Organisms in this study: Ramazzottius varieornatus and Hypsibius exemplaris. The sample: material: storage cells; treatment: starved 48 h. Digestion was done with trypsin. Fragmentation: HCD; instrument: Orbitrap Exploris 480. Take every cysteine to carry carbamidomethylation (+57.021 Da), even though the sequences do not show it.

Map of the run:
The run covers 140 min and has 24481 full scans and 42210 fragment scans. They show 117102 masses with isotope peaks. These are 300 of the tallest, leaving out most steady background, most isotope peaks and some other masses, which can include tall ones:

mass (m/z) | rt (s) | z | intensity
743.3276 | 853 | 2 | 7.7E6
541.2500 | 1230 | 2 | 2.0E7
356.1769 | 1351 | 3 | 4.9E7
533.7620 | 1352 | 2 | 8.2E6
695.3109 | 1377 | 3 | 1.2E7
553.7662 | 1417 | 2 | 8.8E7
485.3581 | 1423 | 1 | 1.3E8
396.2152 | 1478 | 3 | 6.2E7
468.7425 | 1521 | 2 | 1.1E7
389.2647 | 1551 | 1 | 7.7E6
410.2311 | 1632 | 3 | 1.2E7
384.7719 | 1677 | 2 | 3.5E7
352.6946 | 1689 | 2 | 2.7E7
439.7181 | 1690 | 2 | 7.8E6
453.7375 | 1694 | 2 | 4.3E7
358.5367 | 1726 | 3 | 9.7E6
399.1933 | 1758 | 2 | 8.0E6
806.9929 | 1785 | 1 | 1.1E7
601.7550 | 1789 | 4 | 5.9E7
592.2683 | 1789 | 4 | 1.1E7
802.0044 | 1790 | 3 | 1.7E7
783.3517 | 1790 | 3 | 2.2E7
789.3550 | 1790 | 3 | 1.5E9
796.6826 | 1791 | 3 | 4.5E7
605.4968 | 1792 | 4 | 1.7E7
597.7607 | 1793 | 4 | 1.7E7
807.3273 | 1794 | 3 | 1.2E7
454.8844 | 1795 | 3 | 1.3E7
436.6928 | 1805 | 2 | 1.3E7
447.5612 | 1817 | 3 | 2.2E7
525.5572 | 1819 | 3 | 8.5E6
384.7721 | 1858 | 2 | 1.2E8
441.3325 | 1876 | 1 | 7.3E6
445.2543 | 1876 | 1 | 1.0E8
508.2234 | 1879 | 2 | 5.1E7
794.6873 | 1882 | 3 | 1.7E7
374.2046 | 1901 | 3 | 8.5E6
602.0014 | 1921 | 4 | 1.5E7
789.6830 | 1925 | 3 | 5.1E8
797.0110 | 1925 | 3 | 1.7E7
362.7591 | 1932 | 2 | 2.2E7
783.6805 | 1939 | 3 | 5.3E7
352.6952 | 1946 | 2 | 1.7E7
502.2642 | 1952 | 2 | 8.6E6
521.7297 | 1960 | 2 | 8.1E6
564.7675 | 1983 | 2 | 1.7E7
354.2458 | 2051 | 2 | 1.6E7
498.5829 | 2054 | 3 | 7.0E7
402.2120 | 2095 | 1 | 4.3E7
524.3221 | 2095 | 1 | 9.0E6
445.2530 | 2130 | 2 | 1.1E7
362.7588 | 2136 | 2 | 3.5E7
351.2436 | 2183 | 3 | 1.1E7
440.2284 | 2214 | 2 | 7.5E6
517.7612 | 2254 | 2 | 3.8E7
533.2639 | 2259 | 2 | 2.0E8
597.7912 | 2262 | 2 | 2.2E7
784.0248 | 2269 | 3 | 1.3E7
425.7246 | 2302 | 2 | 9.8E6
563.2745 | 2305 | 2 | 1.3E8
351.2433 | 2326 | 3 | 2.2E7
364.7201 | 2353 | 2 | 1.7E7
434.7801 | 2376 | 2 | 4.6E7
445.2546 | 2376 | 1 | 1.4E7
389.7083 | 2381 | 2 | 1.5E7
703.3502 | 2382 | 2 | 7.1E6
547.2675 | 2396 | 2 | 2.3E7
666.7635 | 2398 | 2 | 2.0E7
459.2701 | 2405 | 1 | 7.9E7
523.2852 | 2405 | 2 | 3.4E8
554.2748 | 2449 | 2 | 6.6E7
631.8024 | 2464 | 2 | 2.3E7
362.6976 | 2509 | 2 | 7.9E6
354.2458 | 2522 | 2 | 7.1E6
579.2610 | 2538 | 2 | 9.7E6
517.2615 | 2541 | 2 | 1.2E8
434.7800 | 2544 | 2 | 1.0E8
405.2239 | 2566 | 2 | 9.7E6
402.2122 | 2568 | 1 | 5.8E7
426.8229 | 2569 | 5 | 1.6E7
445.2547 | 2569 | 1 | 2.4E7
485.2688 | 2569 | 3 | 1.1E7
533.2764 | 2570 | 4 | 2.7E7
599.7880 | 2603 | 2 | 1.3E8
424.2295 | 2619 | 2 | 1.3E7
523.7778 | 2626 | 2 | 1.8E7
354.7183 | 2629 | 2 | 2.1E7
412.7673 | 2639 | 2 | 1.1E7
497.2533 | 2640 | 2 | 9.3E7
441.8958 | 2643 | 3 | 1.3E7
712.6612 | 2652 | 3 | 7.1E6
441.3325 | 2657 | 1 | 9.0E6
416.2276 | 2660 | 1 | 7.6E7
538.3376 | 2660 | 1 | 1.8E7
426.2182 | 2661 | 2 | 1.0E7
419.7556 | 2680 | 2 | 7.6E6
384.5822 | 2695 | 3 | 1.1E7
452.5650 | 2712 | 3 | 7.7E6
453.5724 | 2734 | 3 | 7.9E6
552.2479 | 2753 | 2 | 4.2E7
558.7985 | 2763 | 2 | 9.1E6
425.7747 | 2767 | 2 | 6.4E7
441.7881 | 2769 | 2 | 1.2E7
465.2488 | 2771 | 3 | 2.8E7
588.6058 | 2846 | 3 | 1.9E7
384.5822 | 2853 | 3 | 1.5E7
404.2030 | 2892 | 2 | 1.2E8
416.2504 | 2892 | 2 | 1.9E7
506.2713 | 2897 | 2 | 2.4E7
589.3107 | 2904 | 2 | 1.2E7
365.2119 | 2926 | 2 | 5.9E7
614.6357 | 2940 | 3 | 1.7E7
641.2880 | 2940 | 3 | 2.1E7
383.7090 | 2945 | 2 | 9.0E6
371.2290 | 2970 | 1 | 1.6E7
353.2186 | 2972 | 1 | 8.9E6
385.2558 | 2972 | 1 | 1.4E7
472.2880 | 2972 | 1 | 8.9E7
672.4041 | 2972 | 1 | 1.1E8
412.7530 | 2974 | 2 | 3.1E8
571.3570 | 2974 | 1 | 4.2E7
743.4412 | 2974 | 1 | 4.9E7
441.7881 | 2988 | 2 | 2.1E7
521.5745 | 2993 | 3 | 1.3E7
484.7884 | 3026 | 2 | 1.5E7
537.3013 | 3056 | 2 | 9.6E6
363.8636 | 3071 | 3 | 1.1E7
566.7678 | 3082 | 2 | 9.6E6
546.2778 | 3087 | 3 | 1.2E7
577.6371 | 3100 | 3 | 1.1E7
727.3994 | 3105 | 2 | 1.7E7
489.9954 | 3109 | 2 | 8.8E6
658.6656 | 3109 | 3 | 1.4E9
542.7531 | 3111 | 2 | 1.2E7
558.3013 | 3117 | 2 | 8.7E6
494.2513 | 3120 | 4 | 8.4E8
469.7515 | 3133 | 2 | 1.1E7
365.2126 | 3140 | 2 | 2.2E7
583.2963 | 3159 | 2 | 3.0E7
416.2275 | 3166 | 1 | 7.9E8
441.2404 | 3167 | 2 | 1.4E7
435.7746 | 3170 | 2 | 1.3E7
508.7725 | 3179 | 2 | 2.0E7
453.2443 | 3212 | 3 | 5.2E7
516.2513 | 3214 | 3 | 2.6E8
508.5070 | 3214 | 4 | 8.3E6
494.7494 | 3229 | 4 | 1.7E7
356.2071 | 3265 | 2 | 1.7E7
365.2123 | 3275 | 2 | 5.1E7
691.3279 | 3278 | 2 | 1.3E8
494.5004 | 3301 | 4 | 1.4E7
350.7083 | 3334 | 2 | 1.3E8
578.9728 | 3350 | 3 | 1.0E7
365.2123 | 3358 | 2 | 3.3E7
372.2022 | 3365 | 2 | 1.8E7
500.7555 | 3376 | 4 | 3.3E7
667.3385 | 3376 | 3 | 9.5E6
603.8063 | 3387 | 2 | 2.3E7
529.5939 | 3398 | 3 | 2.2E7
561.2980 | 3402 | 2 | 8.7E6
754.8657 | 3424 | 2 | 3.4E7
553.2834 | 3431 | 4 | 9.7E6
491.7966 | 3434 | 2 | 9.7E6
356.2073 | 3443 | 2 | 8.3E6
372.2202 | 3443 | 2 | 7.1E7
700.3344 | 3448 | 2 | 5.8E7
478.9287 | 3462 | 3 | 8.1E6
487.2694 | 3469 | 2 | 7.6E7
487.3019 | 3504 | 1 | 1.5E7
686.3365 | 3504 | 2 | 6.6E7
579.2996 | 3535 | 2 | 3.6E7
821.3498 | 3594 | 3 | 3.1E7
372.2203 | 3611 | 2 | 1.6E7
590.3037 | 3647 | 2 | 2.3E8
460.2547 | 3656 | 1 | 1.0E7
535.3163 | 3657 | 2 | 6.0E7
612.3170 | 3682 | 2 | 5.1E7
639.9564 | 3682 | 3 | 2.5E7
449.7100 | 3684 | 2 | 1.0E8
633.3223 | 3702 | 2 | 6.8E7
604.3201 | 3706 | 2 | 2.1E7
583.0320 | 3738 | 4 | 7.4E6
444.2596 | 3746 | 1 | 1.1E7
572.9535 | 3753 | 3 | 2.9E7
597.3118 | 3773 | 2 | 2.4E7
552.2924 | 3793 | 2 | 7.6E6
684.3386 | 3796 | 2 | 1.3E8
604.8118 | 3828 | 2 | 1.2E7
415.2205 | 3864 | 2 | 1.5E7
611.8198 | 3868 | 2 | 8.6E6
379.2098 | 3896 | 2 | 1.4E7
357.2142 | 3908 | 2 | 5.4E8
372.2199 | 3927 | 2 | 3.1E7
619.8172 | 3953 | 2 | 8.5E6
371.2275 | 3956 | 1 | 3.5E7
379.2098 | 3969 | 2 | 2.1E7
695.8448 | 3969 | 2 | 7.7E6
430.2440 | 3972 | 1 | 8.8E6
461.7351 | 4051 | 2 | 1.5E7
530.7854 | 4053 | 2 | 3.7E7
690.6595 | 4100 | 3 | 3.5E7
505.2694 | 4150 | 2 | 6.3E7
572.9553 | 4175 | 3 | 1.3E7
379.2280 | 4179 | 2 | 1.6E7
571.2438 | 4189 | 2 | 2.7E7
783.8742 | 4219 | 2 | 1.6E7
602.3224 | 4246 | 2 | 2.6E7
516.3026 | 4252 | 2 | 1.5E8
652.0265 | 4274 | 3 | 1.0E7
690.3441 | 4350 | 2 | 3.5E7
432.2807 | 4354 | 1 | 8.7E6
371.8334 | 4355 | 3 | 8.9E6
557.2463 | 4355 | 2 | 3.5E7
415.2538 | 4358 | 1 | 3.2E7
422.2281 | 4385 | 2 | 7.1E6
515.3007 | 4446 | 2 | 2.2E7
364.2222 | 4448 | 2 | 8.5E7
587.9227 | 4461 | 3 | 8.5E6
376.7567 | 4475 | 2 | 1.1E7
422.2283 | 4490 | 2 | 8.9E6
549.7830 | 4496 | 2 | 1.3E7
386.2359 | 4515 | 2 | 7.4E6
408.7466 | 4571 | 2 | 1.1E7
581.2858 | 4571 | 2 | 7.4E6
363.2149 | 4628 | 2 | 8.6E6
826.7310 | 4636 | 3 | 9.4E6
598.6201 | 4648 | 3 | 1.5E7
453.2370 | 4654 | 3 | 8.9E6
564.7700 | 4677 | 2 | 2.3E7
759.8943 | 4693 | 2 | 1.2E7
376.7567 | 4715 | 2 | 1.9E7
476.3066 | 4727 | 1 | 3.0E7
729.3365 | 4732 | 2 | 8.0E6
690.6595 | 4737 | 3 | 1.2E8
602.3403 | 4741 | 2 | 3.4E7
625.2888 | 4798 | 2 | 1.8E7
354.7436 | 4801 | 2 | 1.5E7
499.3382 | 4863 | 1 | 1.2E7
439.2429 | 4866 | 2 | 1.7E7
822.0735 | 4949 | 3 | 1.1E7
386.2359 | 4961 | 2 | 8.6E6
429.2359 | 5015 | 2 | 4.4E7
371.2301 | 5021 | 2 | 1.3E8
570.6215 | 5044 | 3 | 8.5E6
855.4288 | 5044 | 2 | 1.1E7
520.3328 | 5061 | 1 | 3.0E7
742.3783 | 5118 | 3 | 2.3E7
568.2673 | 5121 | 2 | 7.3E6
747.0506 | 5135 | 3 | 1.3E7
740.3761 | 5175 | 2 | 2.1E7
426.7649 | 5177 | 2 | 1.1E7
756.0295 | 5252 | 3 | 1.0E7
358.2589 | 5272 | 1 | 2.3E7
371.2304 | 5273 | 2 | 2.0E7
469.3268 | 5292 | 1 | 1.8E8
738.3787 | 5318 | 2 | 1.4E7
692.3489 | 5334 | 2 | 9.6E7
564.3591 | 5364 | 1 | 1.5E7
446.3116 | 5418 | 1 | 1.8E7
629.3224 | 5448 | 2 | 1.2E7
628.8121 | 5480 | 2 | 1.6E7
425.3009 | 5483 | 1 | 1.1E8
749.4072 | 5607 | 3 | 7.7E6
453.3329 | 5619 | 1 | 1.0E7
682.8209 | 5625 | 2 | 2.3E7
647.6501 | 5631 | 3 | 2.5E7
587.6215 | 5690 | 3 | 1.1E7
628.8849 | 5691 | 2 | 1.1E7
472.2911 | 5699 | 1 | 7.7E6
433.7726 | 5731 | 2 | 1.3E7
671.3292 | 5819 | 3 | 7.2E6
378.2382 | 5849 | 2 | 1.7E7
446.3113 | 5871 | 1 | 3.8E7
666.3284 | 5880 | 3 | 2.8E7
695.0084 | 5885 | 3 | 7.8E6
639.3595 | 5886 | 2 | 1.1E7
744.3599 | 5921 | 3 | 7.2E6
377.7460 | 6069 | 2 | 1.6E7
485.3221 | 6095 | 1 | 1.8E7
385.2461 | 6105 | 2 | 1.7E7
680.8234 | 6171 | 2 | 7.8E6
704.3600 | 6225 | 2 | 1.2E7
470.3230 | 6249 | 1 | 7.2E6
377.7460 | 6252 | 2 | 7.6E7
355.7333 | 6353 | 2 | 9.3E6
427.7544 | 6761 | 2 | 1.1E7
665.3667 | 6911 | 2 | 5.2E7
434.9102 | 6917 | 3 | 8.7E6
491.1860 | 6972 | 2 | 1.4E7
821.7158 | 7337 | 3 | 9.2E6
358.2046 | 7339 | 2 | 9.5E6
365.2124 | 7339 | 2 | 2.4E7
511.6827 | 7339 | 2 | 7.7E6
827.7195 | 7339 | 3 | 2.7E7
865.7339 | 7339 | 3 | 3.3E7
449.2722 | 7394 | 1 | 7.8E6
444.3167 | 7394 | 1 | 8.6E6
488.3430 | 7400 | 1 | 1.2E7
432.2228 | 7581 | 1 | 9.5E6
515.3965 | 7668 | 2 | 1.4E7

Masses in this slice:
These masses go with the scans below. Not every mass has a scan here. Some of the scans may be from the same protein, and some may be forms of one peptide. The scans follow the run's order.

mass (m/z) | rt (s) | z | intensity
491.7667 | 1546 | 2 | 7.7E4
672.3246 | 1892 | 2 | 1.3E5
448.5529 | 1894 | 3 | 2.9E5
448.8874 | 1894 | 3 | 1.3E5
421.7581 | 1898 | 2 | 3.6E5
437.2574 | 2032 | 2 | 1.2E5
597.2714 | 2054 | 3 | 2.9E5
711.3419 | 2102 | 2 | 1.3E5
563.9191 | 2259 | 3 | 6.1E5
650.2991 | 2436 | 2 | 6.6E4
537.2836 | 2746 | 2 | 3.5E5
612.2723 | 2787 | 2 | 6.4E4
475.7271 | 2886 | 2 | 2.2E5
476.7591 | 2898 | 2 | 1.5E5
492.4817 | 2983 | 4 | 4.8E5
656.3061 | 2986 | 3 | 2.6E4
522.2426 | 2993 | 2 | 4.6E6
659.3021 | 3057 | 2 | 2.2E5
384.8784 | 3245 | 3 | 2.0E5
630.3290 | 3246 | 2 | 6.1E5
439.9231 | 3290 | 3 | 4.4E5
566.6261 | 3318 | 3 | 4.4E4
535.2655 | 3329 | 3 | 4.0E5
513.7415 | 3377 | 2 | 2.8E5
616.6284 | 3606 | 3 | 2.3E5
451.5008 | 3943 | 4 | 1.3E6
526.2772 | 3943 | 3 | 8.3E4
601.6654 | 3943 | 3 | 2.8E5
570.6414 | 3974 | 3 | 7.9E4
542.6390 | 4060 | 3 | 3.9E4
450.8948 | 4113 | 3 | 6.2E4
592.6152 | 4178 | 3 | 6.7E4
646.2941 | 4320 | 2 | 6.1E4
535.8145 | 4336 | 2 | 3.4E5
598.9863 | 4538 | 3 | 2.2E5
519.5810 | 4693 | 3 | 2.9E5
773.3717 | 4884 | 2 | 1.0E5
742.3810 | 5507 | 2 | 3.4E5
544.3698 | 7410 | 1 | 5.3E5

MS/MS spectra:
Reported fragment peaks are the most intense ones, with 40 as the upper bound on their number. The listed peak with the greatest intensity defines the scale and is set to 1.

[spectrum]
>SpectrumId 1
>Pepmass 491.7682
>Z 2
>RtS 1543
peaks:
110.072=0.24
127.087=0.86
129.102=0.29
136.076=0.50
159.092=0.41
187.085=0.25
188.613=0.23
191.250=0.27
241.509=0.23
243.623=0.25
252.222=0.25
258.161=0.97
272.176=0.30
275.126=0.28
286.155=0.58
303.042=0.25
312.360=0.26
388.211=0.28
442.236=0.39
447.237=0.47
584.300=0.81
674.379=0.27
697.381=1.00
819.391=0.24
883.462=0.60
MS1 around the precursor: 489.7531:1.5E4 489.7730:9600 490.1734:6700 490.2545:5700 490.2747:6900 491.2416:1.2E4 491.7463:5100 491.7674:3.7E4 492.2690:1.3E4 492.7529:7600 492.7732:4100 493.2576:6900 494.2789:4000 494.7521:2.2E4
Match: VWIHHYK
P(correct): 0.95
Lower-ranked matches: nothing close
Protein: Secretory-abundant heat soluble protein 2 (SAHS2, J7MAN2, Ramazzottius varieornatus)
Explained peaks:
y5 697.381
a2 258.161
y4 584.300
y6 883.462
b2 286.155
imm. Y 136.076
y3 447.237
imm. W 159.092
y6^2 442.236
y1-H2O 129.102
int(HH) 275.126
int(IHH) 388.211
imm. H 110.072

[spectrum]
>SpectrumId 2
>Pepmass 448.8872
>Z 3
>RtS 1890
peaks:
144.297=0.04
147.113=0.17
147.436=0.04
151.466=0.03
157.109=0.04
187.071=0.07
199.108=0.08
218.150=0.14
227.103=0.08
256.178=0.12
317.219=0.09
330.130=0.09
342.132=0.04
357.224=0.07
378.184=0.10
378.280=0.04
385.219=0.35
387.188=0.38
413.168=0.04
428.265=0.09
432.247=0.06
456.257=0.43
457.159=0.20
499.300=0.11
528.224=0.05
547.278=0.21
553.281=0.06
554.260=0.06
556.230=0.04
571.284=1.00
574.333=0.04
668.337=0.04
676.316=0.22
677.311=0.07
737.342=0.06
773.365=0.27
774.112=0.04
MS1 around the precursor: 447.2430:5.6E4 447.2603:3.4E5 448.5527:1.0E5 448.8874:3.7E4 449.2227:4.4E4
Match: RVEADPEDDVAK with an M+1 precursor
P(correct): 0.99
Lower-ranked matches: nothing close
Protein: Endoplasmin (BV898_01780, A0A1W0X9N6)
Explained peaks:
b5 571.284
b4 456.257
y7^2 387.188
b3 385.219
y7 773.365
y6 676.316
y5 547.278
int(DPED) 457.159
y1 147.113
y2 218.150
b2 256.178
y7-H2O^2 378.184
y3 317.219
a4 428.265
int(DDV) 330.130
int(PE-CO) 199.108
int(PE) 227.103
int(AD) 187.071
a3 357.224
b5-NH3 554.260
y4 432.247
int(EADP) 413.168
int(DPE) 342.132
b6 668.337

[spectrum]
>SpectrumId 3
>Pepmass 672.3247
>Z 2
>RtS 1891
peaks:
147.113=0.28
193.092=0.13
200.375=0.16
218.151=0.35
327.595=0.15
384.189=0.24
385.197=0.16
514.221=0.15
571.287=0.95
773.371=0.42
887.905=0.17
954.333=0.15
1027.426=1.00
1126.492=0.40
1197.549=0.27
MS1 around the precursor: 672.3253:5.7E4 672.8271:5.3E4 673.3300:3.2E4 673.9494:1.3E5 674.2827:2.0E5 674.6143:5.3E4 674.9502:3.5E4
Match: RVEADPEDDVAK
P(correct): 0.90
Lower-ranked matches: nothing close
Protein: Endoplasmin (BV898_01780, A0A1W0X9N6)
Explained peaks:
b9 1027.426
b5 571.287
y7 773.371
b10 1126.492
y2 218.151
y1 147.113
b11 1197.549
b9^2 514.221

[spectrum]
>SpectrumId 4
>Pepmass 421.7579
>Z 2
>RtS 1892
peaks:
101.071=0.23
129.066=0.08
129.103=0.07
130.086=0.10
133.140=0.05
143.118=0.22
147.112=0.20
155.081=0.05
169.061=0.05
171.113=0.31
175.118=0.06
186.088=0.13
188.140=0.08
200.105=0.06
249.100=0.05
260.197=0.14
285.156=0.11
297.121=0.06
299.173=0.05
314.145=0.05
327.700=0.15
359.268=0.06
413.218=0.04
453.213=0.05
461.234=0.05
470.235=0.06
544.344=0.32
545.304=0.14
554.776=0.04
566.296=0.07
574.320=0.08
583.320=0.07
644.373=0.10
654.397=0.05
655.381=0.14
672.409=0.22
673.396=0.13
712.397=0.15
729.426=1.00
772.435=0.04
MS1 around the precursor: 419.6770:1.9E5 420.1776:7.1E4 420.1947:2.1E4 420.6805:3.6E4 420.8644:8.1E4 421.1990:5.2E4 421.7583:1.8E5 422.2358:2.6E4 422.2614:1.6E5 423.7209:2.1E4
Match: LGQGQVIK
P(correct): 0.99
Lower-ranked matches: nothing close
Protein: peptidylprolyl isomerase (BV898_14646, A0A9X6RJR7)
Explained peaks:
y7 729.426
y5 544.344
b2 171.113
imm. Q 101.071
y6 672.409
a2 143.118
y1 147.112
y7-NH3 712.397
y2 260.197
y6-NH3 655.381
int(GQ) 186.088
int(GQV) 285.156
y1-NH3 130.086
b6-NH3 566.296
b6 583.320
y1-H2O 129.103
y3 359.268
b3 299.173
int(QGQ) 314.145
int(QGQV) 413.218

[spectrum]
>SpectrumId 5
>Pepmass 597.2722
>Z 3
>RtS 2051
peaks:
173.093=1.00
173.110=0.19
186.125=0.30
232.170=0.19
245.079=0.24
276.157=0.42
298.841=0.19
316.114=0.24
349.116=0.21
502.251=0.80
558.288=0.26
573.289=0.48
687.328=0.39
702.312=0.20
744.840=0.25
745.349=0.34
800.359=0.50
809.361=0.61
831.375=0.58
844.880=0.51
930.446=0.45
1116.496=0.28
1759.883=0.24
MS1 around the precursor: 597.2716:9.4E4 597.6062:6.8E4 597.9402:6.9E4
Match: TAEDEEGKVEEAPEEK
P(correct): 0.99
Lower-ranked matches: nothing close
Protein: Endoplasmin (BV898_01780, A0A1W0X9N6)
Explained peaks:
b2 173.093
y4 502.251
y14^2 809.361
y7 831.375
y15^2 844.880
y14-H2O^2 800.359
y5 573.289
y8 930.446
y2 276.157
y12^2 687.328
int(GK) 186.125
y10^2 558.288
y13^2 744.840
int(AED) 316.114
int(ED) 245.079

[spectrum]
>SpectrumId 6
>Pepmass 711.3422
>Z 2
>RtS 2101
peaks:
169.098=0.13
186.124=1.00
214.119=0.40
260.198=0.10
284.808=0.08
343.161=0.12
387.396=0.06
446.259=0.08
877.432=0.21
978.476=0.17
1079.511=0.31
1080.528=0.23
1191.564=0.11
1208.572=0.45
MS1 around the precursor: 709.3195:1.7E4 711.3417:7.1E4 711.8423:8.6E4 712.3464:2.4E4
Match: NVETTSETNGELK
P(correct): 0.99
Lower-ranked matches: nothing close
Protein: HIG1 domain-containing protein (BV898_08825, A0A1W0WPH3)
Explained peaks:
a2 186.124
y11 1208.572
b2 214.119
y10 1079.511
y8 877.432
y9 978.476
b3 343.161
y2 260.198
y4 446.259

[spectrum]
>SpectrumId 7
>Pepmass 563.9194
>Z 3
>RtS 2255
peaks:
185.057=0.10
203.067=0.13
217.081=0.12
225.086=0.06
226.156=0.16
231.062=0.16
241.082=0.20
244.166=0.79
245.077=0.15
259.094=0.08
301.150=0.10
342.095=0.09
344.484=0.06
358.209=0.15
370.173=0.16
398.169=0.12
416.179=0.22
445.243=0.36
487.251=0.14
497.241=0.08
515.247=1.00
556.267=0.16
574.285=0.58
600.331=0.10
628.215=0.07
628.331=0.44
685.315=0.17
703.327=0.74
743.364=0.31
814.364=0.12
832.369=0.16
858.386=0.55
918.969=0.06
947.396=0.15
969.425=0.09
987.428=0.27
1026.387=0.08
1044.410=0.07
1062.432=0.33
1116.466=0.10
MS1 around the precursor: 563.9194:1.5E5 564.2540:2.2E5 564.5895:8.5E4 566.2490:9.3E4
Match: KGDDVIDDEEESNPK
P(correct): 0.99
Lower-ranked matches: nothing close
Protein: Endoplasmin (BV898_01780, A0A1W0X9N6)
Explained peaks:
b5 515.247
y2 244.166
y6 703.327
y5 574.285
b8 858.386
b6 628.331
y4 445.243
y9 1062.432
b7 743.364
b9 987.428
b4 416.179
int(EE-H2O) 241.082
y6-H2O 685.315
int(DD) 231.062
y7 832.369
y2-H2O 226.156
y3 358.209
int(DE) 245.077
y8 947.396
a5 487.251
int(DD-CO) 203.067
y7-H2O 814.364
int(ES) 217.081
b4-H2O 398.169
b10 1116.466
b3 301.150
b9-H2O 969.425
b5-H2O 497.241
int(EE) 259.094
y9-H2O 1044.410

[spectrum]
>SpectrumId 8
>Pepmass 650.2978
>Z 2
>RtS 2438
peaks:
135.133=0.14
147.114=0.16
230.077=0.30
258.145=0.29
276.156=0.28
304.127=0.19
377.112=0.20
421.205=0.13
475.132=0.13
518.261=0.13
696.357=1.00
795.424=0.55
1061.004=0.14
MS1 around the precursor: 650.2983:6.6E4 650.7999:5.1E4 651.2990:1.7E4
Match: GGDM(+15.99)QVGTYVEK
P(correct): 0.99
Lower-ranked matches: nothing close
Protein: NADH-ubiquinone oxidoreductase 75 kDa subunit, mitochondrial (BV898_03463, A0A1W0X5F7)
Explained peaks:
y6 696.357
y7 795.424
b3 230.077
y2-H2O 258.145
y2 276.156
b4 377.112
y1 147.114
int(VGTY) 421.205

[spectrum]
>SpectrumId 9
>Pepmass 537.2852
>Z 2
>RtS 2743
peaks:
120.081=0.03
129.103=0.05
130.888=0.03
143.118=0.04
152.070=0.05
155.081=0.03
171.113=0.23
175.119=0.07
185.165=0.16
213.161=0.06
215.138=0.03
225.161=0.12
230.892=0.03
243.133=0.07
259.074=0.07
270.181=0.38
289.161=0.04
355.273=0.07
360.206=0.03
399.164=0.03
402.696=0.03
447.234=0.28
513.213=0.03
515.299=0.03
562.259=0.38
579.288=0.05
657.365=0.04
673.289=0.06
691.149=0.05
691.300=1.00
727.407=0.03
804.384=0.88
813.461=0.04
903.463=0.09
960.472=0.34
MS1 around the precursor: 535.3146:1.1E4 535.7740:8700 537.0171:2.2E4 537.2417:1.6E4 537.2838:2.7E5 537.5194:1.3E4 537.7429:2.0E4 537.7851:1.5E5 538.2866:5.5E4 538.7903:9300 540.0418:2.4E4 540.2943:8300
Match: LGVIEDSANR
P(correct): 0.99
Lower-ranked matches: nothing close
Protein: Endoplasmin (BV898_01780, A0A1W0X9N6)
Explained peaks:
y6 691.300
y7 804.384
y5 562.259
b3 270.181
y9 960.472
y4 447.234
b2 171.113
int(VI-CO) 185.165
int(IE) 243.133
y1 175.119
int(VI) 213.161
y6-H2O 673.289
a2 143.118
y2 289.161
y7^2 402.696
int(IE-CO) 215.138

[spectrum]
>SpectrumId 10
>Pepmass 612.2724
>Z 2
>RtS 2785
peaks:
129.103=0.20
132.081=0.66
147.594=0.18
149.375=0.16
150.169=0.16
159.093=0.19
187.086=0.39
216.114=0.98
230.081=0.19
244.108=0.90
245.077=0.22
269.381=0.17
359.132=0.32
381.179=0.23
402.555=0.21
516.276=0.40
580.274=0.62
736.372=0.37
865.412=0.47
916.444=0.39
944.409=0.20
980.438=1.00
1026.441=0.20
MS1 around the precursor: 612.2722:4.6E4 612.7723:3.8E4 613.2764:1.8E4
Match: GWDEGVAQM(+15.99)SK
P(correct): 0.99
Lower-ranked matches: nothing close
Protein: peptidylprolyl isomerase (BV898_14646, A0A9X6RJR7)
Explained peaks:
y9 980.438
a2 216.114
b2 244.108
y5 580.274
y8 865.412
y5-CH4SO 516.276
y7 736.372
b3 359.132
y3 381.179
int(DE) 245.077
y1-H2O 129.103
imm. W 159.093

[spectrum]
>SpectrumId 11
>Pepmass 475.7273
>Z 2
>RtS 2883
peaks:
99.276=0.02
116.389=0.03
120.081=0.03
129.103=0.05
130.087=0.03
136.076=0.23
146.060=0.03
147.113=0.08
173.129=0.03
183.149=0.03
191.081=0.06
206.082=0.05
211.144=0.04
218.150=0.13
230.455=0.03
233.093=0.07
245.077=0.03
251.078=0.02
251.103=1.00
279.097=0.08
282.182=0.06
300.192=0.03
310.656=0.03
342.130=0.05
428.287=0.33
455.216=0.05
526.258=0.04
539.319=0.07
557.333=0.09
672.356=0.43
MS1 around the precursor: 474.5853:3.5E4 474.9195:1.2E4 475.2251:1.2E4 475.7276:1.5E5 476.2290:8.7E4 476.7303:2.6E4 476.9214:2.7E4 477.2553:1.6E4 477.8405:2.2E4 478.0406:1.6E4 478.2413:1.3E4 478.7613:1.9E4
Match: DYDEPLAK
P(correct): 0.85
Lower-ranked matches: nothing close
Protein: Endoplasmin (BV898_01780, A0A1W0X9N6)
Explained peaks:
a2 251.103
y6 672.356
y4 428.287
imm. Y 136.076
y2 218.150
y5 557.333
y1 147.113
b2 279.097
y5-H2O 539.319
int(PLA) 282.182
int(DEP) 342.130
int(DEPL) 455.216
y1-H2O 129.103
int(PL) 211.144
int(PL-CO) 183.149
int(DE) 245.077
y1-NH3 130.087

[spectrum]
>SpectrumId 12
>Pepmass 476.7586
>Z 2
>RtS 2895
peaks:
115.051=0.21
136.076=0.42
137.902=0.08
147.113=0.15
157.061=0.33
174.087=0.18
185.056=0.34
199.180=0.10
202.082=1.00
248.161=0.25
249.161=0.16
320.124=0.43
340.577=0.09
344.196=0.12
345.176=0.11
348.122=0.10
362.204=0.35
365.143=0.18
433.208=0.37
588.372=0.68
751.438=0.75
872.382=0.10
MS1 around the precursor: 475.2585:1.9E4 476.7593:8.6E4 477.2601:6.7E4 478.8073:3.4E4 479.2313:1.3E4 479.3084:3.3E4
Match: SNYLLNTK
P(correct): 0.99
Lower-ranked matches: nothing close
Protein: NADH-ubiquinone oxidoreductase 75 kDa subunit, mitochondrial (BV898_03463, A0A1W0X5F7)
Explained peaks:
b2 202.082
y6 751.438
y5 588.372
imm. Y 136.076
y3 362.204
b2-NH3 185.056
y2 248.161
b3 365.143
a2 174.087
y1 147.113
y3-H2O 344.196
y3-NH3 345.176
b3-NH3 348.122

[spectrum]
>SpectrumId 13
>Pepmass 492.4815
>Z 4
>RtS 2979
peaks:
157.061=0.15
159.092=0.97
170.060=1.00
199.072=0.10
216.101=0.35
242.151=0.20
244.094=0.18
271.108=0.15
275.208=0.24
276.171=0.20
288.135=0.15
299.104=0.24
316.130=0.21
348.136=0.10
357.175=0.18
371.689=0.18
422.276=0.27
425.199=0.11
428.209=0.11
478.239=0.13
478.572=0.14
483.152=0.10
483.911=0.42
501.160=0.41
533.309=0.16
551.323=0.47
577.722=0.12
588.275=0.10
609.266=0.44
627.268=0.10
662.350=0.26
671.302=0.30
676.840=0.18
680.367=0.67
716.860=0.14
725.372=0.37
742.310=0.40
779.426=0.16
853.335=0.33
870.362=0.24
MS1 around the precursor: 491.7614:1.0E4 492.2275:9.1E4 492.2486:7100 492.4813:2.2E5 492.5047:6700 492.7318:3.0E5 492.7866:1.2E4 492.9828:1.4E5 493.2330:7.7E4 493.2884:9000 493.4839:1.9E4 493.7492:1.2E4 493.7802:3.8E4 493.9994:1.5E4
Match: WESDPSKDENVEEFKK
P(correct): 0.99
Lower-ranked matches: nothing close
Protein: Secretory-abundant heat soluble protein 2 (SAHS2, J7MAN2, Ramazzottius varieornatus)
Explained peaks:
imm. W 159.092
y5 680.367
y4 551.323
y12^3 483.911
y12^2 725.372
int(PSKDEN) 671.302
y3 422.276
y5-H2O 662.350
y2 275.208
b2 316.130
int(FK) 276.171
int(EN) 244.094
y11^2 676.840
y6 779.426
y4-H2O 533.309
a2 288.135
y12-NH3^2 716.860

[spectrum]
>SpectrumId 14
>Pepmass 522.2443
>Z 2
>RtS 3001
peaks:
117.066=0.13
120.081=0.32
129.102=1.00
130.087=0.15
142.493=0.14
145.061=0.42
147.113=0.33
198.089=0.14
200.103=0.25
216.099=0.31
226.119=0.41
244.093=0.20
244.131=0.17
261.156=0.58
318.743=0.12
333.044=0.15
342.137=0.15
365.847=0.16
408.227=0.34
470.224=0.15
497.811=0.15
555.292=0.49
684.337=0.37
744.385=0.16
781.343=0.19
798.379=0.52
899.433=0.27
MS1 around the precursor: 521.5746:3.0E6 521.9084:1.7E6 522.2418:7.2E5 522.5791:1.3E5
Match: SGTNEFFNK
P(correct): 0.99
Lower-ranked matches: nothing close
Protein: Endoplasmin (BV898_01780, A0A1W0X9N6)
Explained peaks:
y1-H2O 129.102
y2 261.156
y6 798.379
y4 555.292
b2 145.061
y5 684.337
y3 408.227
y1 147.113
imm. F 120.081
int(TN) 216.099
y7 899.433
int(NE) 244.093
y6-NH3 781.343
y2-NH3 244.131
b4-H2O 342.137
y1-NH3 130.087
int(TN-H2O) 198.089
a2 117.066

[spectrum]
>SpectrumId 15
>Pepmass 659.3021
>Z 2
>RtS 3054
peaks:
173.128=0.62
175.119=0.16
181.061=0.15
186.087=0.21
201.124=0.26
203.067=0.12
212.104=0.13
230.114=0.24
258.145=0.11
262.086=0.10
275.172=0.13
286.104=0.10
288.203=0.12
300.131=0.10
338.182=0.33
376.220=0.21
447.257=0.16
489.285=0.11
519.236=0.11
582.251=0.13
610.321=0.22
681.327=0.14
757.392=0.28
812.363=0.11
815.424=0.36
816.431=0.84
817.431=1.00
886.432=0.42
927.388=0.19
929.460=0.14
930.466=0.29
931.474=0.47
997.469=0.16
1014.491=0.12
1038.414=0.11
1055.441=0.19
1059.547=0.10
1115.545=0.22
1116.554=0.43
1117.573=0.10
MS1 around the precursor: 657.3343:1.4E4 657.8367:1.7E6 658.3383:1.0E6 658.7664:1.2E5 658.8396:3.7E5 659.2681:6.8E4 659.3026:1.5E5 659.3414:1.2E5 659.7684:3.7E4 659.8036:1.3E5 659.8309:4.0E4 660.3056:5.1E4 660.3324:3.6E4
Match: DSTQEFYATQK
P(correct): 0.99
Lower-ranked matches: nothing close
Protein: Endoplasmin (BV898_01780, A0A1W0X9N6)
Explained peaks:
y7 886.432
y6 757.392
y5 610.321
y9 1115.545
y3 376.220
y8-NH3 997.469
y4 447.257
y2 275.172
y8 1014.491
b2 203.067
y2-NH3 258.145
b3-H2O 286.104

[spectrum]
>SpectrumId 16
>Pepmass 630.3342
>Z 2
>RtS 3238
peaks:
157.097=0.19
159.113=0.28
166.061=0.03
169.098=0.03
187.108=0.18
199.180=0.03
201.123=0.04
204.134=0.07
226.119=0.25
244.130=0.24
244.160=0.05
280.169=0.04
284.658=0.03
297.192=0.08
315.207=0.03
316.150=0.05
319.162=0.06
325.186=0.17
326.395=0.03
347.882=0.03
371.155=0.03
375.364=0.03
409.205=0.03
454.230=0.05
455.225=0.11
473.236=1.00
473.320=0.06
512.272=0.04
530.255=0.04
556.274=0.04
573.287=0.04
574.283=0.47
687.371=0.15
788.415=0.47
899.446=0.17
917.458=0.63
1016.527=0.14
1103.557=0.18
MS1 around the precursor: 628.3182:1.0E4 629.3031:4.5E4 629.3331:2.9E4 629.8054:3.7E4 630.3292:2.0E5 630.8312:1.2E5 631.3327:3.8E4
Match: GVSVETITPGDGK
P(correct): 0.90
Lower-ranked matches: nothing close
Protein: peptidylprolyl isomerase (BV898_14646, A0A9X6RJR7)
Explained peaks:
y5 473.236
y9 917.458
y8 788.415
y6 574.283
b3-H2O 226.119
b3 244.130
b2 157.097
y2-NH3 187.108
y11 1103.557
y9-H2O 899.446
b4-H2O 325.186
y7 687.371
y10 1016.527
y5-H2O 455.225
y2 204.134
y3 319.162
int(SVE) 316.150
b5-H2O 454.230
y6-H2O 556.274
b6 573.287
int(TPGD) 371.155

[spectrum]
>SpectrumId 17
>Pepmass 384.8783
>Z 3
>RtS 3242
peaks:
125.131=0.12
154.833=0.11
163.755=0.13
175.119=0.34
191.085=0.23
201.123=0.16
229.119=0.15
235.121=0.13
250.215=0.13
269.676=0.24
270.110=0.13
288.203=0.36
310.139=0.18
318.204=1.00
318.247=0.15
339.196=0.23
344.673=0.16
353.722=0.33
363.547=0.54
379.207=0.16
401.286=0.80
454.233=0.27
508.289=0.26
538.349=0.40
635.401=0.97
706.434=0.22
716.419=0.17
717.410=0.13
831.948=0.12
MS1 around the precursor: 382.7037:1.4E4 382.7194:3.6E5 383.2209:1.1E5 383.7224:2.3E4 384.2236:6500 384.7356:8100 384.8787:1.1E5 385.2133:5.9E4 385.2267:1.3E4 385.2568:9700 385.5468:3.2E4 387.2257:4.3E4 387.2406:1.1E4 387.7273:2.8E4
Match: M(+15.99)ADIAPHLLR
P(correct): 0.99
Lower-ranked matches: nothing close
Protein: NADH-ubiquinone oxidoreductase 75 kDa subunit, mitochondrial (BV898_03463, A0A1W0X5F7)
Explained peaks:
y5^2 318.204
y5 635.401
y3 401.286
p-CH4SO^3 363.547
y4 538.349
y2 288.203
y1 175.119
y6^2 353.722
b5-CH4SO 454.233
y4^2 269.676
a2 191.085
y6 706.434
p-NH3^3 379.207
int(DI-CO) 201.123
int(DI) 229.119
b3-CH4SO 270.110
int(PH) 235.121

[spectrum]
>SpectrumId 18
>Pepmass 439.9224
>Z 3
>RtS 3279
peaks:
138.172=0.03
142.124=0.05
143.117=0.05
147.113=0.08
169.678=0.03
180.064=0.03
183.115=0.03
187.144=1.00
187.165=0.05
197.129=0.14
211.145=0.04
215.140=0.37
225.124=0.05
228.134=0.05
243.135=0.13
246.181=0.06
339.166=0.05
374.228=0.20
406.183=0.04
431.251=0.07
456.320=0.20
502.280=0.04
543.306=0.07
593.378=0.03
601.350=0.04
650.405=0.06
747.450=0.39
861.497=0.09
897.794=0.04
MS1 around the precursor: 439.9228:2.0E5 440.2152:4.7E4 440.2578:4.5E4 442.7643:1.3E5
Match: TLELNPGHPIVK
P(correct): 0.99
Lower-ranked matches: nothing close
Protein: Endoplasmin (BV898_01780, A0A1W0X9N6)
Explained peaks:
a2 187.144
y7 747.450
b2 215.140
y4 456.320
y7^2 374.228
b2-H2O 197.129
int(LE) 243.135
y8 861.497
y1 147.113
y8^2 431.251
y10-H2O^2 543.306
y6 650.405
y2 246.181
int(LE-H2O) 225.124
int(LN) 228.134
int(PGHPI) 502.280
int(PGHPIV) 601.350
int(NPGH) 406.183
int(PI) 211.145
y5 593.378

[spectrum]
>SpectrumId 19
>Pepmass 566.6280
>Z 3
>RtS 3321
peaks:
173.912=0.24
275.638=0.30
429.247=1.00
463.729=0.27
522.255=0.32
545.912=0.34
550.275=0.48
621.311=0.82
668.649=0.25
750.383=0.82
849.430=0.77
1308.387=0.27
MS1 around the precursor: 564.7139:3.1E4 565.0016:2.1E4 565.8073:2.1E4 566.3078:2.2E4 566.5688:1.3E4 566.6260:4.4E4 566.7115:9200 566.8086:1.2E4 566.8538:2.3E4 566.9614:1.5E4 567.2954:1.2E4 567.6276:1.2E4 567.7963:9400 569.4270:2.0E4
Match: HAGQVGALDVGYTPGAGK
P(correct): 0.90
Lower-ranked matches: nothing close
Protein: NADH-ubiquinone oxidoreductase 75 kDa subunit, mitochondrial (BV898_03463, A0A1W0X5F7)
Explained peaks:
y5 429.247
y8 750.383
b7 621.311
b9 849.430
b6 550.275
b6^2 275.638

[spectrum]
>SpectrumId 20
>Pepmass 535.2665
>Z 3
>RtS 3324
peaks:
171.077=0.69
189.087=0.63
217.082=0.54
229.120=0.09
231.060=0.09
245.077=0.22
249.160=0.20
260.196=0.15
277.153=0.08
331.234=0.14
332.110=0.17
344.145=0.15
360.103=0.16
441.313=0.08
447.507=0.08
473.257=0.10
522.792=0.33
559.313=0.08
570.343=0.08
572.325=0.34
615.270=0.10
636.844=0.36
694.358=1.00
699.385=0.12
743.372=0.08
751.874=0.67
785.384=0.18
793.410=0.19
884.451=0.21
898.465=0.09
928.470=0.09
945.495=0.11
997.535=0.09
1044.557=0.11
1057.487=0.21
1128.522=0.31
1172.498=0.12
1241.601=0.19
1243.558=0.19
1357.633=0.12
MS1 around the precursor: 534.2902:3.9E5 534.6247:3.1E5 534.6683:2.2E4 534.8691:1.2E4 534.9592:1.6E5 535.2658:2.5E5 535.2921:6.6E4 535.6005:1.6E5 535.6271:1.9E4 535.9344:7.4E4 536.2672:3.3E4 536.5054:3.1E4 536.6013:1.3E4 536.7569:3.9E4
Match: TDDEVVAREEEAIK
P(correct): 0.99
Lower-ranked matches: nothing close
Protein: Endoplasmin (BV898_01780, A0A1W0X9N6)
Explained peaks:
y12^2 694.358
y13^2 751.874
a2 189.087
b2 217.082
y11^2 636.844
y10^2 572.325
y9^2 522.792
int(DE) 245.077
b3 332.110
int(DDE) 360.103
y2 260.196
int(DEV) 344.145
y3 331.234
y8 945.495
y9 1044.557
y8^2 473.257
int(EV) 229.120
int(DD) 231.060
y8-NH3 928.470

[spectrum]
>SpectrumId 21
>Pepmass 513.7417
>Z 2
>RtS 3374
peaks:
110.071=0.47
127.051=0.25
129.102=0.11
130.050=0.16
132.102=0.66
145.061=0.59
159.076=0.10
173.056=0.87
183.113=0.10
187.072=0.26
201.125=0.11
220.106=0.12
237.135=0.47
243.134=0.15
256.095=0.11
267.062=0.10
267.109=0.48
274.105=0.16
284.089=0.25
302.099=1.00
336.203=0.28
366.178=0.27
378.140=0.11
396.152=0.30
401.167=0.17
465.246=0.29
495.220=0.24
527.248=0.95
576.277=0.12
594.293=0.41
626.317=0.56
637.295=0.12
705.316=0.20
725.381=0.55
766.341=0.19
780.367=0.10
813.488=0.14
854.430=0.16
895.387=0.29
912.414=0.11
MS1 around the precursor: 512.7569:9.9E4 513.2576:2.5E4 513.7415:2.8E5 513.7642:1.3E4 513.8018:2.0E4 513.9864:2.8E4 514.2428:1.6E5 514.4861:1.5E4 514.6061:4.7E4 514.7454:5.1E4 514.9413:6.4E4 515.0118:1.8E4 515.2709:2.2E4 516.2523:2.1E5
Match: DGEVVHEEL
P(correct): 0.99
Lower-ranked matches: nothing close
Protein: Endoplasmin (BV898_01780, A0A1W0X9N6)
Explained peaks:
b3 302.099
y4 527.248
b2 173.056
y1 132.102
a2 145.061
y5 626.317
y6 725.381
int(HE) 267.109
int(VH) 237.135
imm. H 110.071
int(HEE) 396.152
b8 895.387
int(EVVH) 465.246
int(VVH) 336.203
int(VHE) 366.178
int(GE) 187.072
b3-H2O 284.089
int(VHEE) 495.220
b7 766.341
b4 401.167
a3 274.105
y7 854.430
y2-H2O 243.134
b6 637.295
int(HEE-H2O) 378.140
int(GE-CO) 159.076

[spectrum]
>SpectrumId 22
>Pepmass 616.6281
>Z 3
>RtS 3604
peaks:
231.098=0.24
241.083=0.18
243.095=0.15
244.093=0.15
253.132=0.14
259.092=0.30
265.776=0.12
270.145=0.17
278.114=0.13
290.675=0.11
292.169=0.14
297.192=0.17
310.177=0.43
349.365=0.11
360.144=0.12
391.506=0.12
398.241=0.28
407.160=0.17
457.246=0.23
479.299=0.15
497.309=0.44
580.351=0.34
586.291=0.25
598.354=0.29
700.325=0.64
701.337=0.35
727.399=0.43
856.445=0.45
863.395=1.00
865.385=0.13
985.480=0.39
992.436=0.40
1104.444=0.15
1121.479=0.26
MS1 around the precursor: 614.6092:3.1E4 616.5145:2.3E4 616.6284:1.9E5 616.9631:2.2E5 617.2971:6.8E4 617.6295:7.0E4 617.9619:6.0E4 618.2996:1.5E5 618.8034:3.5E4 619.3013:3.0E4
Match: KPATVTEEEYNEFYK
P(correct): 0.99
Lower-ranked matches: nothing close
Protein: Endoplasmin (BV898_01780, A0A1W0X9N6)
Explained peaks:
y6 863.395
y5 700.325
b8 856.445
b5 497.309
y2 310.177
b7 727.399
y7 992.436
b9 985.480
b6-H2O 580.351
int(EE) 259.092
b6 598.354
b4 398.241
y8 1121.479
y4 586.291
int(TE) 231.098
y3 457.246
int(EE-H2O) 241.083
int(EYN) 407.160
b3 297.192
int(PAT) 270.145
b5-H2O 479.299
y8-NH3 1104.444
int(NE) 244.093
int(YN) 278.114
b6-H2O^2 290.675

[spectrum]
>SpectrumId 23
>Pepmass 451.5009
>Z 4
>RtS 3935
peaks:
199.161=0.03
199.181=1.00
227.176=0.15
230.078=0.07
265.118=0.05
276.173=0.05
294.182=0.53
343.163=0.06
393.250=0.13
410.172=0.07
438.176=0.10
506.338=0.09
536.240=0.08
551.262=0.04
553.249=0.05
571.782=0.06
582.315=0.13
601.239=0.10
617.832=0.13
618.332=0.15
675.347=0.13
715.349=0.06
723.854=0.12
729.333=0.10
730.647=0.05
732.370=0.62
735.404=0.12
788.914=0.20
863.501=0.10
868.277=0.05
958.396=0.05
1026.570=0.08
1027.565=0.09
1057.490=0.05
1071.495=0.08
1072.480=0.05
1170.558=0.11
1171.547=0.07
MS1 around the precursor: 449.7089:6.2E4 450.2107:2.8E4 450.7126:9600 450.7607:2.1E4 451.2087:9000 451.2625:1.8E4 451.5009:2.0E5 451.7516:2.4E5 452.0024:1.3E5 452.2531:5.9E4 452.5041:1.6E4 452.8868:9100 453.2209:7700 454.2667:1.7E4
Match: IIINDAHYKNDIVFK
P(correct): 0.99
Lower-ranked matches: nothing close
Protein: Secretory-abundant heat soluble protein 2 (SAHS2, J7MAN2, Ramazzottius varieornatus)
Explained peaks:
a2 199.181
y12^2 732.370
y2 294.182
y13^2 788.914
b2 227.176
y10^2 M+1 618.332
y9^2 582.315
y10^2 617.832
y3 393.250
y11^2 675.347
y12-NH3^2 723.854
y6 735.404
int(NDAH) 438.176
y7 863.501
y8 M+1 1027.565
y4 506.338
y8 1026.570
int(ND) 230.078
int(IND) 343.163
y2-H2O 276.173

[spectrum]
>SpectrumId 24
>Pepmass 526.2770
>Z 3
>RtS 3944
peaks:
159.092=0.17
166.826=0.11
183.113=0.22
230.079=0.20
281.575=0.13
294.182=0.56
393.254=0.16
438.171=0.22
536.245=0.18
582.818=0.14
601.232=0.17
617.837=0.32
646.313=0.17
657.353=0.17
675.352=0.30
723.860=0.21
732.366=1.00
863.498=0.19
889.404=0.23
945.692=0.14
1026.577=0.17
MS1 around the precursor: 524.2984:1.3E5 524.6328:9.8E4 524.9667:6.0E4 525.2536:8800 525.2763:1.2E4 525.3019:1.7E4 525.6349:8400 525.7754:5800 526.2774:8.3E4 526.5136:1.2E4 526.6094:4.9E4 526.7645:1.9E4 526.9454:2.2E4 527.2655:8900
Against scan 23, this peptide measures about 226.17 Da lighter. The two peak together, so the shorter may have broken off the longer in the ion source. Recurring here: scan 23's y2, y3, y7, y8, y10^2, y11^2 and y12^2.
Match: INDAHYKNDIVFK
P(correct): 0.99
Lower-ranked matches: nothing close
Protein: Secretory-abundant heat soluble protein 2 (SAHS2, J7MAN2, Ramazzottius varieornatus)
Explained peaks:
y12^2 732.366
y2 294.182
y10^2 617.837
y11^2 675.352
y12-NH3^2 723.860
int(ND) 230.079
y7 863.498
b9^2 536.245
y8 1026.577
y3 393.254

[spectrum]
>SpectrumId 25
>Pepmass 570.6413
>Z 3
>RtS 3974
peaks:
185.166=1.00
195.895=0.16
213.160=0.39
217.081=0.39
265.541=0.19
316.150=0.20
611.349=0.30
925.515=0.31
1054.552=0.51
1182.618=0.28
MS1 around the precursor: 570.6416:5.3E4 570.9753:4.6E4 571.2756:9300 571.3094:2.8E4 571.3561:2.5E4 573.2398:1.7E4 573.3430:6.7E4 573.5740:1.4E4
Match: IVTDVQENSLDVHLK
P(correct): 0.90
Lower-ranked matches: nothing close
Protein: Putative auto-transporter adhesin head GIN domain-containing protein (BV898_06895, A0A1W0WV03)
Explained peaks:
a2 185.166
y9 1054.552
int(TD) 217.081
b2 213.160
y8 925.515
y5 611.349
y10 1182.618
int(VTD) 316.150

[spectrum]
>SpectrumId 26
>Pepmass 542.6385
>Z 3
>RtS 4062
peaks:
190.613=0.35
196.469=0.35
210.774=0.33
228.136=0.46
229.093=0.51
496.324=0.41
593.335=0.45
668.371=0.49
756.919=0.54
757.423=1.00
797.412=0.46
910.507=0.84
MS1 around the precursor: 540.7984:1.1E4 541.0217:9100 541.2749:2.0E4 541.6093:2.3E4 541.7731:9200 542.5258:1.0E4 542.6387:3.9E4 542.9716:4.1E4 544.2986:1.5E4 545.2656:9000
Match: INNVFKLEGDHLVK
P(correct): 0.99
Lower-ranked matches: nothing close
Protein: Secretory-abundant heat soluble protein 2 (SAHS2, J7MAN2, Ramazzottius varieornatus)
Explained peaks:
y8 910.507
y13^2 756.919
int(NN) 229.093
y6 668.371
y7 797.412
b2 228.136
y10^2 593.335
y4 496.324

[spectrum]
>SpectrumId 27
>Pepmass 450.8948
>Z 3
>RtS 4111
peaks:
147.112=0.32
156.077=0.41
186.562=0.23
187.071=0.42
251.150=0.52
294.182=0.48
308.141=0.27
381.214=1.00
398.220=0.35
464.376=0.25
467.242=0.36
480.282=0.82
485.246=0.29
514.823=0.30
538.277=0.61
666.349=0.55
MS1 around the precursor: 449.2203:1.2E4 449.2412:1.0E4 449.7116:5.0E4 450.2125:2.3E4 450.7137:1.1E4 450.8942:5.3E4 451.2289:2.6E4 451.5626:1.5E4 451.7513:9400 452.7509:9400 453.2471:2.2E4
Match: IHFSAEGEVSFK
P(correct): 0.99
Lower-ranked matches: nothing close
Protein: Endoplasmin (BV898_01780, A0A1W0X9N6)
Explained peaks:
y3 381.214
y4 480.282
b5-H2O 538.277
y6 666.349
b2 251.150
y2 294.182
int(EG) 187.071
b4-H2O 467.242
b3 398.220
y1 147.112
b4 485.246

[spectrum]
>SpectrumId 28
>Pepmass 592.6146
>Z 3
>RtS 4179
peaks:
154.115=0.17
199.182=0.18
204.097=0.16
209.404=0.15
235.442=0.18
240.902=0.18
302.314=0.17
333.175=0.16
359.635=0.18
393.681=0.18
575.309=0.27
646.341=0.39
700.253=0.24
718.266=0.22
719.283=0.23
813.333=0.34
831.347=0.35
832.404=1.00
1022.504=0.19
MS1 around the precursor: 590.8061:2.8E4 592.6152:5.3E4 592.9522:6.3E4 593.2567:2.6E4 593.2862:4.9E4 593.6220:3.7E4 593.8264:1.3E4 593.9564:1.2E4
Match: M(+15.99)M(+15.99)HQASLLGEAIEDAK
P(correct): 0.90
Lower-ranked matches: nothing close
Protein: thioredoxin-disulfide reductase (NADPH) (BV898_01446, A0A1W0XBQ9)
Explained peaks:
y8 832.404
y6 646.341
b7 831.347
b7-H2O 813.333
y5 575.309
b6-H2O 700.253
b6 718.266
b6^2 359.635
y3 333.175

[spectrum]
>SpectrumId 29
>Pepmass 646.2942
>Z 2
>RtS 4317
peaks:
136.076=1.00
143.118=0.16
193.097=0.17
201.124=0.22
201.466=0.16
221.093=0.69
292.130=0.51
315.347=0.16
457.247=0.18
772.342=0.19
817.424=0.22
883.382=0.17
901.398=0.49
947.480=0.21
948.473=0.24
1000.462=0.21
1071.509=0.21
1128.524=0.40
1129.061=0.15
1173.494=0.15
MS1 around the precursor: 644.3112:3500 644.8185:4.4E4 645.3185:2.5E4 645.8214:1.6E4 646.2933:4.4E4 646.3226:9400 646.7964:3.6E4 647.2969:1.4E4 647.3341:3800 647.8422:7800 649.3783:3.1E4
Match: YGAVEEAN(+0.98)YFK
P(correct): 0.95
Lower-ranked matches: nothing close
Protein: NADH-ubiquinone oxidoreductase 75 kDa subunit, mitochondrial (BV898_03463, A0A1W0X5F7)
Explained peaks:
imm. Y 136.076
b2 221.093
b3 292.130
y7 901.398
y10 1128.524
y8 1000.462
y9 1071.509
y6 772.342
y3 457.247
y7-H2O 883.382
a2 193.097

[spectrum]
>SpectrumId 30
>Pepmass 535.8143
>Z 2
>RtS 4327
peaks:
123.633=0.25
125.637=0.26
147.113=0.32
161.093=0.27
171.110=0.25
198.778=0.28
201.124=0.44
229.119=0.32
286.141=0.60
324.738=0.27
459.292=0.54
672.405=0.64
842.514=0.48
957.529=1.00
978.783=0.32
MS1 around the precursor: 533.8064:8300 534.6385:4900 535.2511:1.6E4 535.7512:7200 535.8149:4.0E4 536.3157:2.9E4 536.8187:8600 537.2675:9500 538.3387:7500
Match: IDGLNVAQLK
P(correct): 0.99
Lower-ranked matches: nothing close
Protein: Endoplasmin (BV898_01780, A0A1W0X9N6)
Explained peaks:
y9 957.529
y6 672.405
b3 286.141
y4 459.292
y8 842.514
a2 201.124
b2 229.119
y1 147.113

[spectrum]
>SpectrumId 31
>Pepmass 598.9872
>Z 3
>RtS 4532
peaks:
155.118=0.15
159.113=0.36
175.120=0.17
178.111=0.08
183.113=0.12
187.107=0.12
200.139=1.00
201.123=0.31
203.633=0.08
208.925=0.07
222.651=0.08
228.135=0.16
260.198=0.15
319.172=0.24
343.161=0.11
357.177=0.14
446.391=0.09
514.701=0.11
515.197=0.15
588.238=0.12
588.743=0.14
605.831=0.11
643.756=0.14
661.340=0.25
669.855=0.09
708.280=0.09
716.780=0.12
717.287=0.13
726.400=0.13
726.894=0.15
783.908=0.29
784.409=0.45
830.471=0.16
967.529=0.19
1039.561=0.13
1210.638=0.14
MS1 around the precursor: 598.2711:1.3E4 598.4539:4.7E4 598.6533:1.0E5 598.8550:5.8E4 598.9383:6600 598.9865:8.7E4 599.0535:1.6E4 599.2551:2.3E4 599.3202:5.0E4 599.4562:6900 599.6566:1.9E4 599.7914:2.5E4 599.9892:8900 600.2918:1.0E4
Match: NIDIQATAHAQEELLK with an M+1 precursor
P(correct): 0.90
Lower-ranked matches: nothing close
Protein: Membrane metallo-endopeptidase-like 1 (BV898_17768, A0A9X6NPC0)
Explained peaks:
a2 200.139
y14^2 M+1 784.409
y14^2 783.908
y12-NH3^2 661.340
y8 967.529
y7 830.471
b2 228.135
y2 260.198
int(DIQ) 357.177
y11 1210.638
y13^2 726.400
y11^2 605.831
b3 343.161
y12^2 669.855

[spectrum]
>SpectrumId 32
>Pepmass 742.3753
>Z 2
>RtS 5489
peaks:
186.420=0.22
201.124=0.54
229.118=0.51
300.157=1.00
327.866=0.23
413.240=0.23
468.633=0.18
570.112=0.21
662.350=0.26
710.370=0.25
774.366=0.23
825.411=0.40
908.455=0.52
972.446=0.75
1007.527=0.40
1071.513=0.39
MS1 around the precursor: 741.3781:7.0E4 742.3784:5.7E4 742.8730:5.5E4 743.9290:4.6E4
Match: DLALVM(+15.99)YESSAIR
P(correct): 0.99
Lower-ranked matches: nothing close
Protein: Endoplasmin (BV898_01780, A0A1W0X9N6)
Explained peaks:
b3 300.157
y8 972.446
a2 201.124
b2 229.118
y7 825.411
y9 1071.513
y6 662.350
b4 413.240

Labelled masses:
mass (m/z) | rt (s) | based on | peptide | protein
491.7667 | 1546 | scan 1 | VWIHHYK | SAHS2
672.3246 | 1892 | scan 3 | RVEADPEDDVAK | Endoplasmin (A0A1W0X9N6)
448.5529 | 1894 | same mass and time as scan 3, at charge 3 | RVEADPEDDVAK | Endoplasmin (A0A1W0X9N6)
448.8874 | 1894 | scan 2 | RVEADPEDDVAK with an M+1 precursor | Endoplasmin (A0A1W0X9N6)
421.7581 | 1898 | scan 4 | LGQGQVIK | peptidylprolyl isomerase (A0A9X6RJR7)
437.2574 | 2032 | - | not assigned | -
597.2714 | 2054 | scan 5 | TAEDEEGKVEEAPEEK | Endoplasmin (A0A1W0X9N6)
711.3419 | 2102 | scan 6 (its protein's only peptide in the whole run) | NVETTSETNGELK | HIG1 domain-containing protein (A0A1W0WPH3) (rests on one peptide)
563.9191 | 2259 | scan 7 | KGDDVIDDEEESNPK | Endoplasmin (A0A1W0X9N6)
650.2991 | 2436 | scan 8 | GGDM(+15.99)QVGTYVEK | NADH-ubiquinone oxidoreductase 75 kDa subunit, mitochondrial (A0A1W0X5F7)
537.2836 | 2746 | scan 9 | LGVIEDSANR | Endoplasmin (A0A1W0X9N6)
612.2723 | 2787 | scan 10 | GWDEGVAQM(+15.99)SK | peptidylprolyl isomerase (A0A9X6RJR7)
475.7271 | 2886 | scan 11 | DYDEPLAK | Endoplasmin (A0A1W0X9N6)
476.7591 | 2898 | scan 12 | SNYLLNTK | NADH-ubiquinone oxidoreductase 75 kDa subunit, mitochondrial (A0A1W0X5F7)
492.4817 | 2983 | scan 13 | WESDPSKDENVEEFKK | SAHS2
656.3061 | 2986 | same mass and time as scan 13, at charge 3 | WESDPSKDENVEEFKK | SAHS2
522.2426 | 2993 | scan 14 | SGTNEFFNK | Endoplasmin (A0A1W0X9N6)
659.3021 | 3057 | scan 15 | DSTQEFYATQK | Endoplasmin (A0A1W0X9N6)
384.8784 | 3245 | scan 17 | M(+15.99)ADIAPHLLR | NADH-ubiquinone oxidoreductase 75 kDa subunit, mitochondrial (A0A1W0X5F7)
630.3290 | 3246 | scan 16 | GVSVETITPGDGK | peptidylprolyl isomerase (A0A9X6RJR7)
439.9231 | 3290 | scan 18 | TLELNPGHPIVK | Endoplasmin (A0A1W0X9N6)
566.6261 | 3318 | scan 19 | HAGQVGALDVGYTPGAGK | NADH-ubiquinone oxidoreductase 75 kDa subunit, mitochondrial (A0A1W0X5F7)
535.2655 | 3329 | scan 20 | TDDEVVAREEEAIK | Endoplasmin (A0A1W0X9N6)
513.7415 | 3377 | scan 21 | DGEVVHEEL | Endoplasmin (A0A1W0X9N6)
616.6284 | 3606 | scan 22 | KPATVTEEEYNEFYK | Endoplasmin (A0A1W0X9N6)
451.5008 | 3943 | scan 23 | IIINDAHYKNDIVFK | SAHS2
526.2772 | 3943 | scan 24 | INDAHYKNDIVFK | SAHS2
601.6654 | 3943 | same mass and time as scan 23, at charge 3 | IIINDAHYKNDIVFK | SAHS2
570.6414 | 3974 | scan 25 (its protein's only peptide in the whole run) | IVTDVQENSLDVHLK | Putative auto-transporter adhesin head GIN domain-containing protein (A0A1W0WV03) (rests on one peptide)
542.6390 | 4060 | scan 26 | INNVFKLEGDHLVK | SAHS2
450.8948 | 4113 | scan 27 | IHFSAEGEVSFK | Endoplasmin (A0A1W0X9N6)
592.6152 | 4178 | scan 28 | M(+15.99)M(+15.99)HQASLLGEAIEDAK | thioredoxin-disulfide reductase (NADPH) (A0A1W0XBQ9)
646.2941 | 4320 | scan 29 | YGAVEEAN(+0.98)YFK | NADH-ubiquinone oxidoreductase 75 kDa subunit, mitochondrial (A0A1W0X5F7)
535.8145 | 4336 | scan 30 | IDGLNVAQLK | Endoplasmin (A0A1W0X9N6)
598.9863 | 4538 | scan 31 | NIDIQATAHAQEELLK with an M+1 precursor | Membrane metallo-endopeptidase-like 1 (A0A9X6NPC0)
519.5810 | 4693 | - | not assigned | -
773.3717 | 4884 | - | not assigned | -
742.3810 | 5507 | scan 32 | DLALVM(+15.99)YESSAIR | Endoplasmin (A0A1W0X9N6)
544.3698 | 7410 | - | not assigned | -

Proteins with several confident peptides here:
- Scans 1, 13, 23, 24 and 26: 5 peptides of Secretory-abundant heat soluble protein 2 (SAHS2, J7MAN2, Ramazzottius varieornatus). These scans cover residues 40-55, 72-78, 87-101 and 144-157 of its 174 residues.
- Scans 2, 3, 5, 7, 9, 11, 14, 15, 18, 20, 21, 22, 27, 30 and 32: 14 peptides of Endoplasmin (BV898_01780, A0A1W0X9N6). These scans cover residues 25-39, 53-76, 178-186, 314-329, 356-370, 375-394, 502-511, 679-689, 691-702, 707-731 and 806-814 of its 814 residues.
- Scans 4, 10 and 16: 3 peptides of peptidylprolyl isomerase (BV898_14646, A0A9X6RJR7). These scans cover residues 26-38 and 75-93 of its 132 residues.
- Scans 8, 12, 17, 19 and 29: 5 peptides of NADH-ubiquinone oxidoreductase 75 kDa subunit, mitochondrial (BV898_03463, A0A1W0X5F7). These scans cover residues 231-242, 413-420, 552-569 and 680-700 of its 760 residues.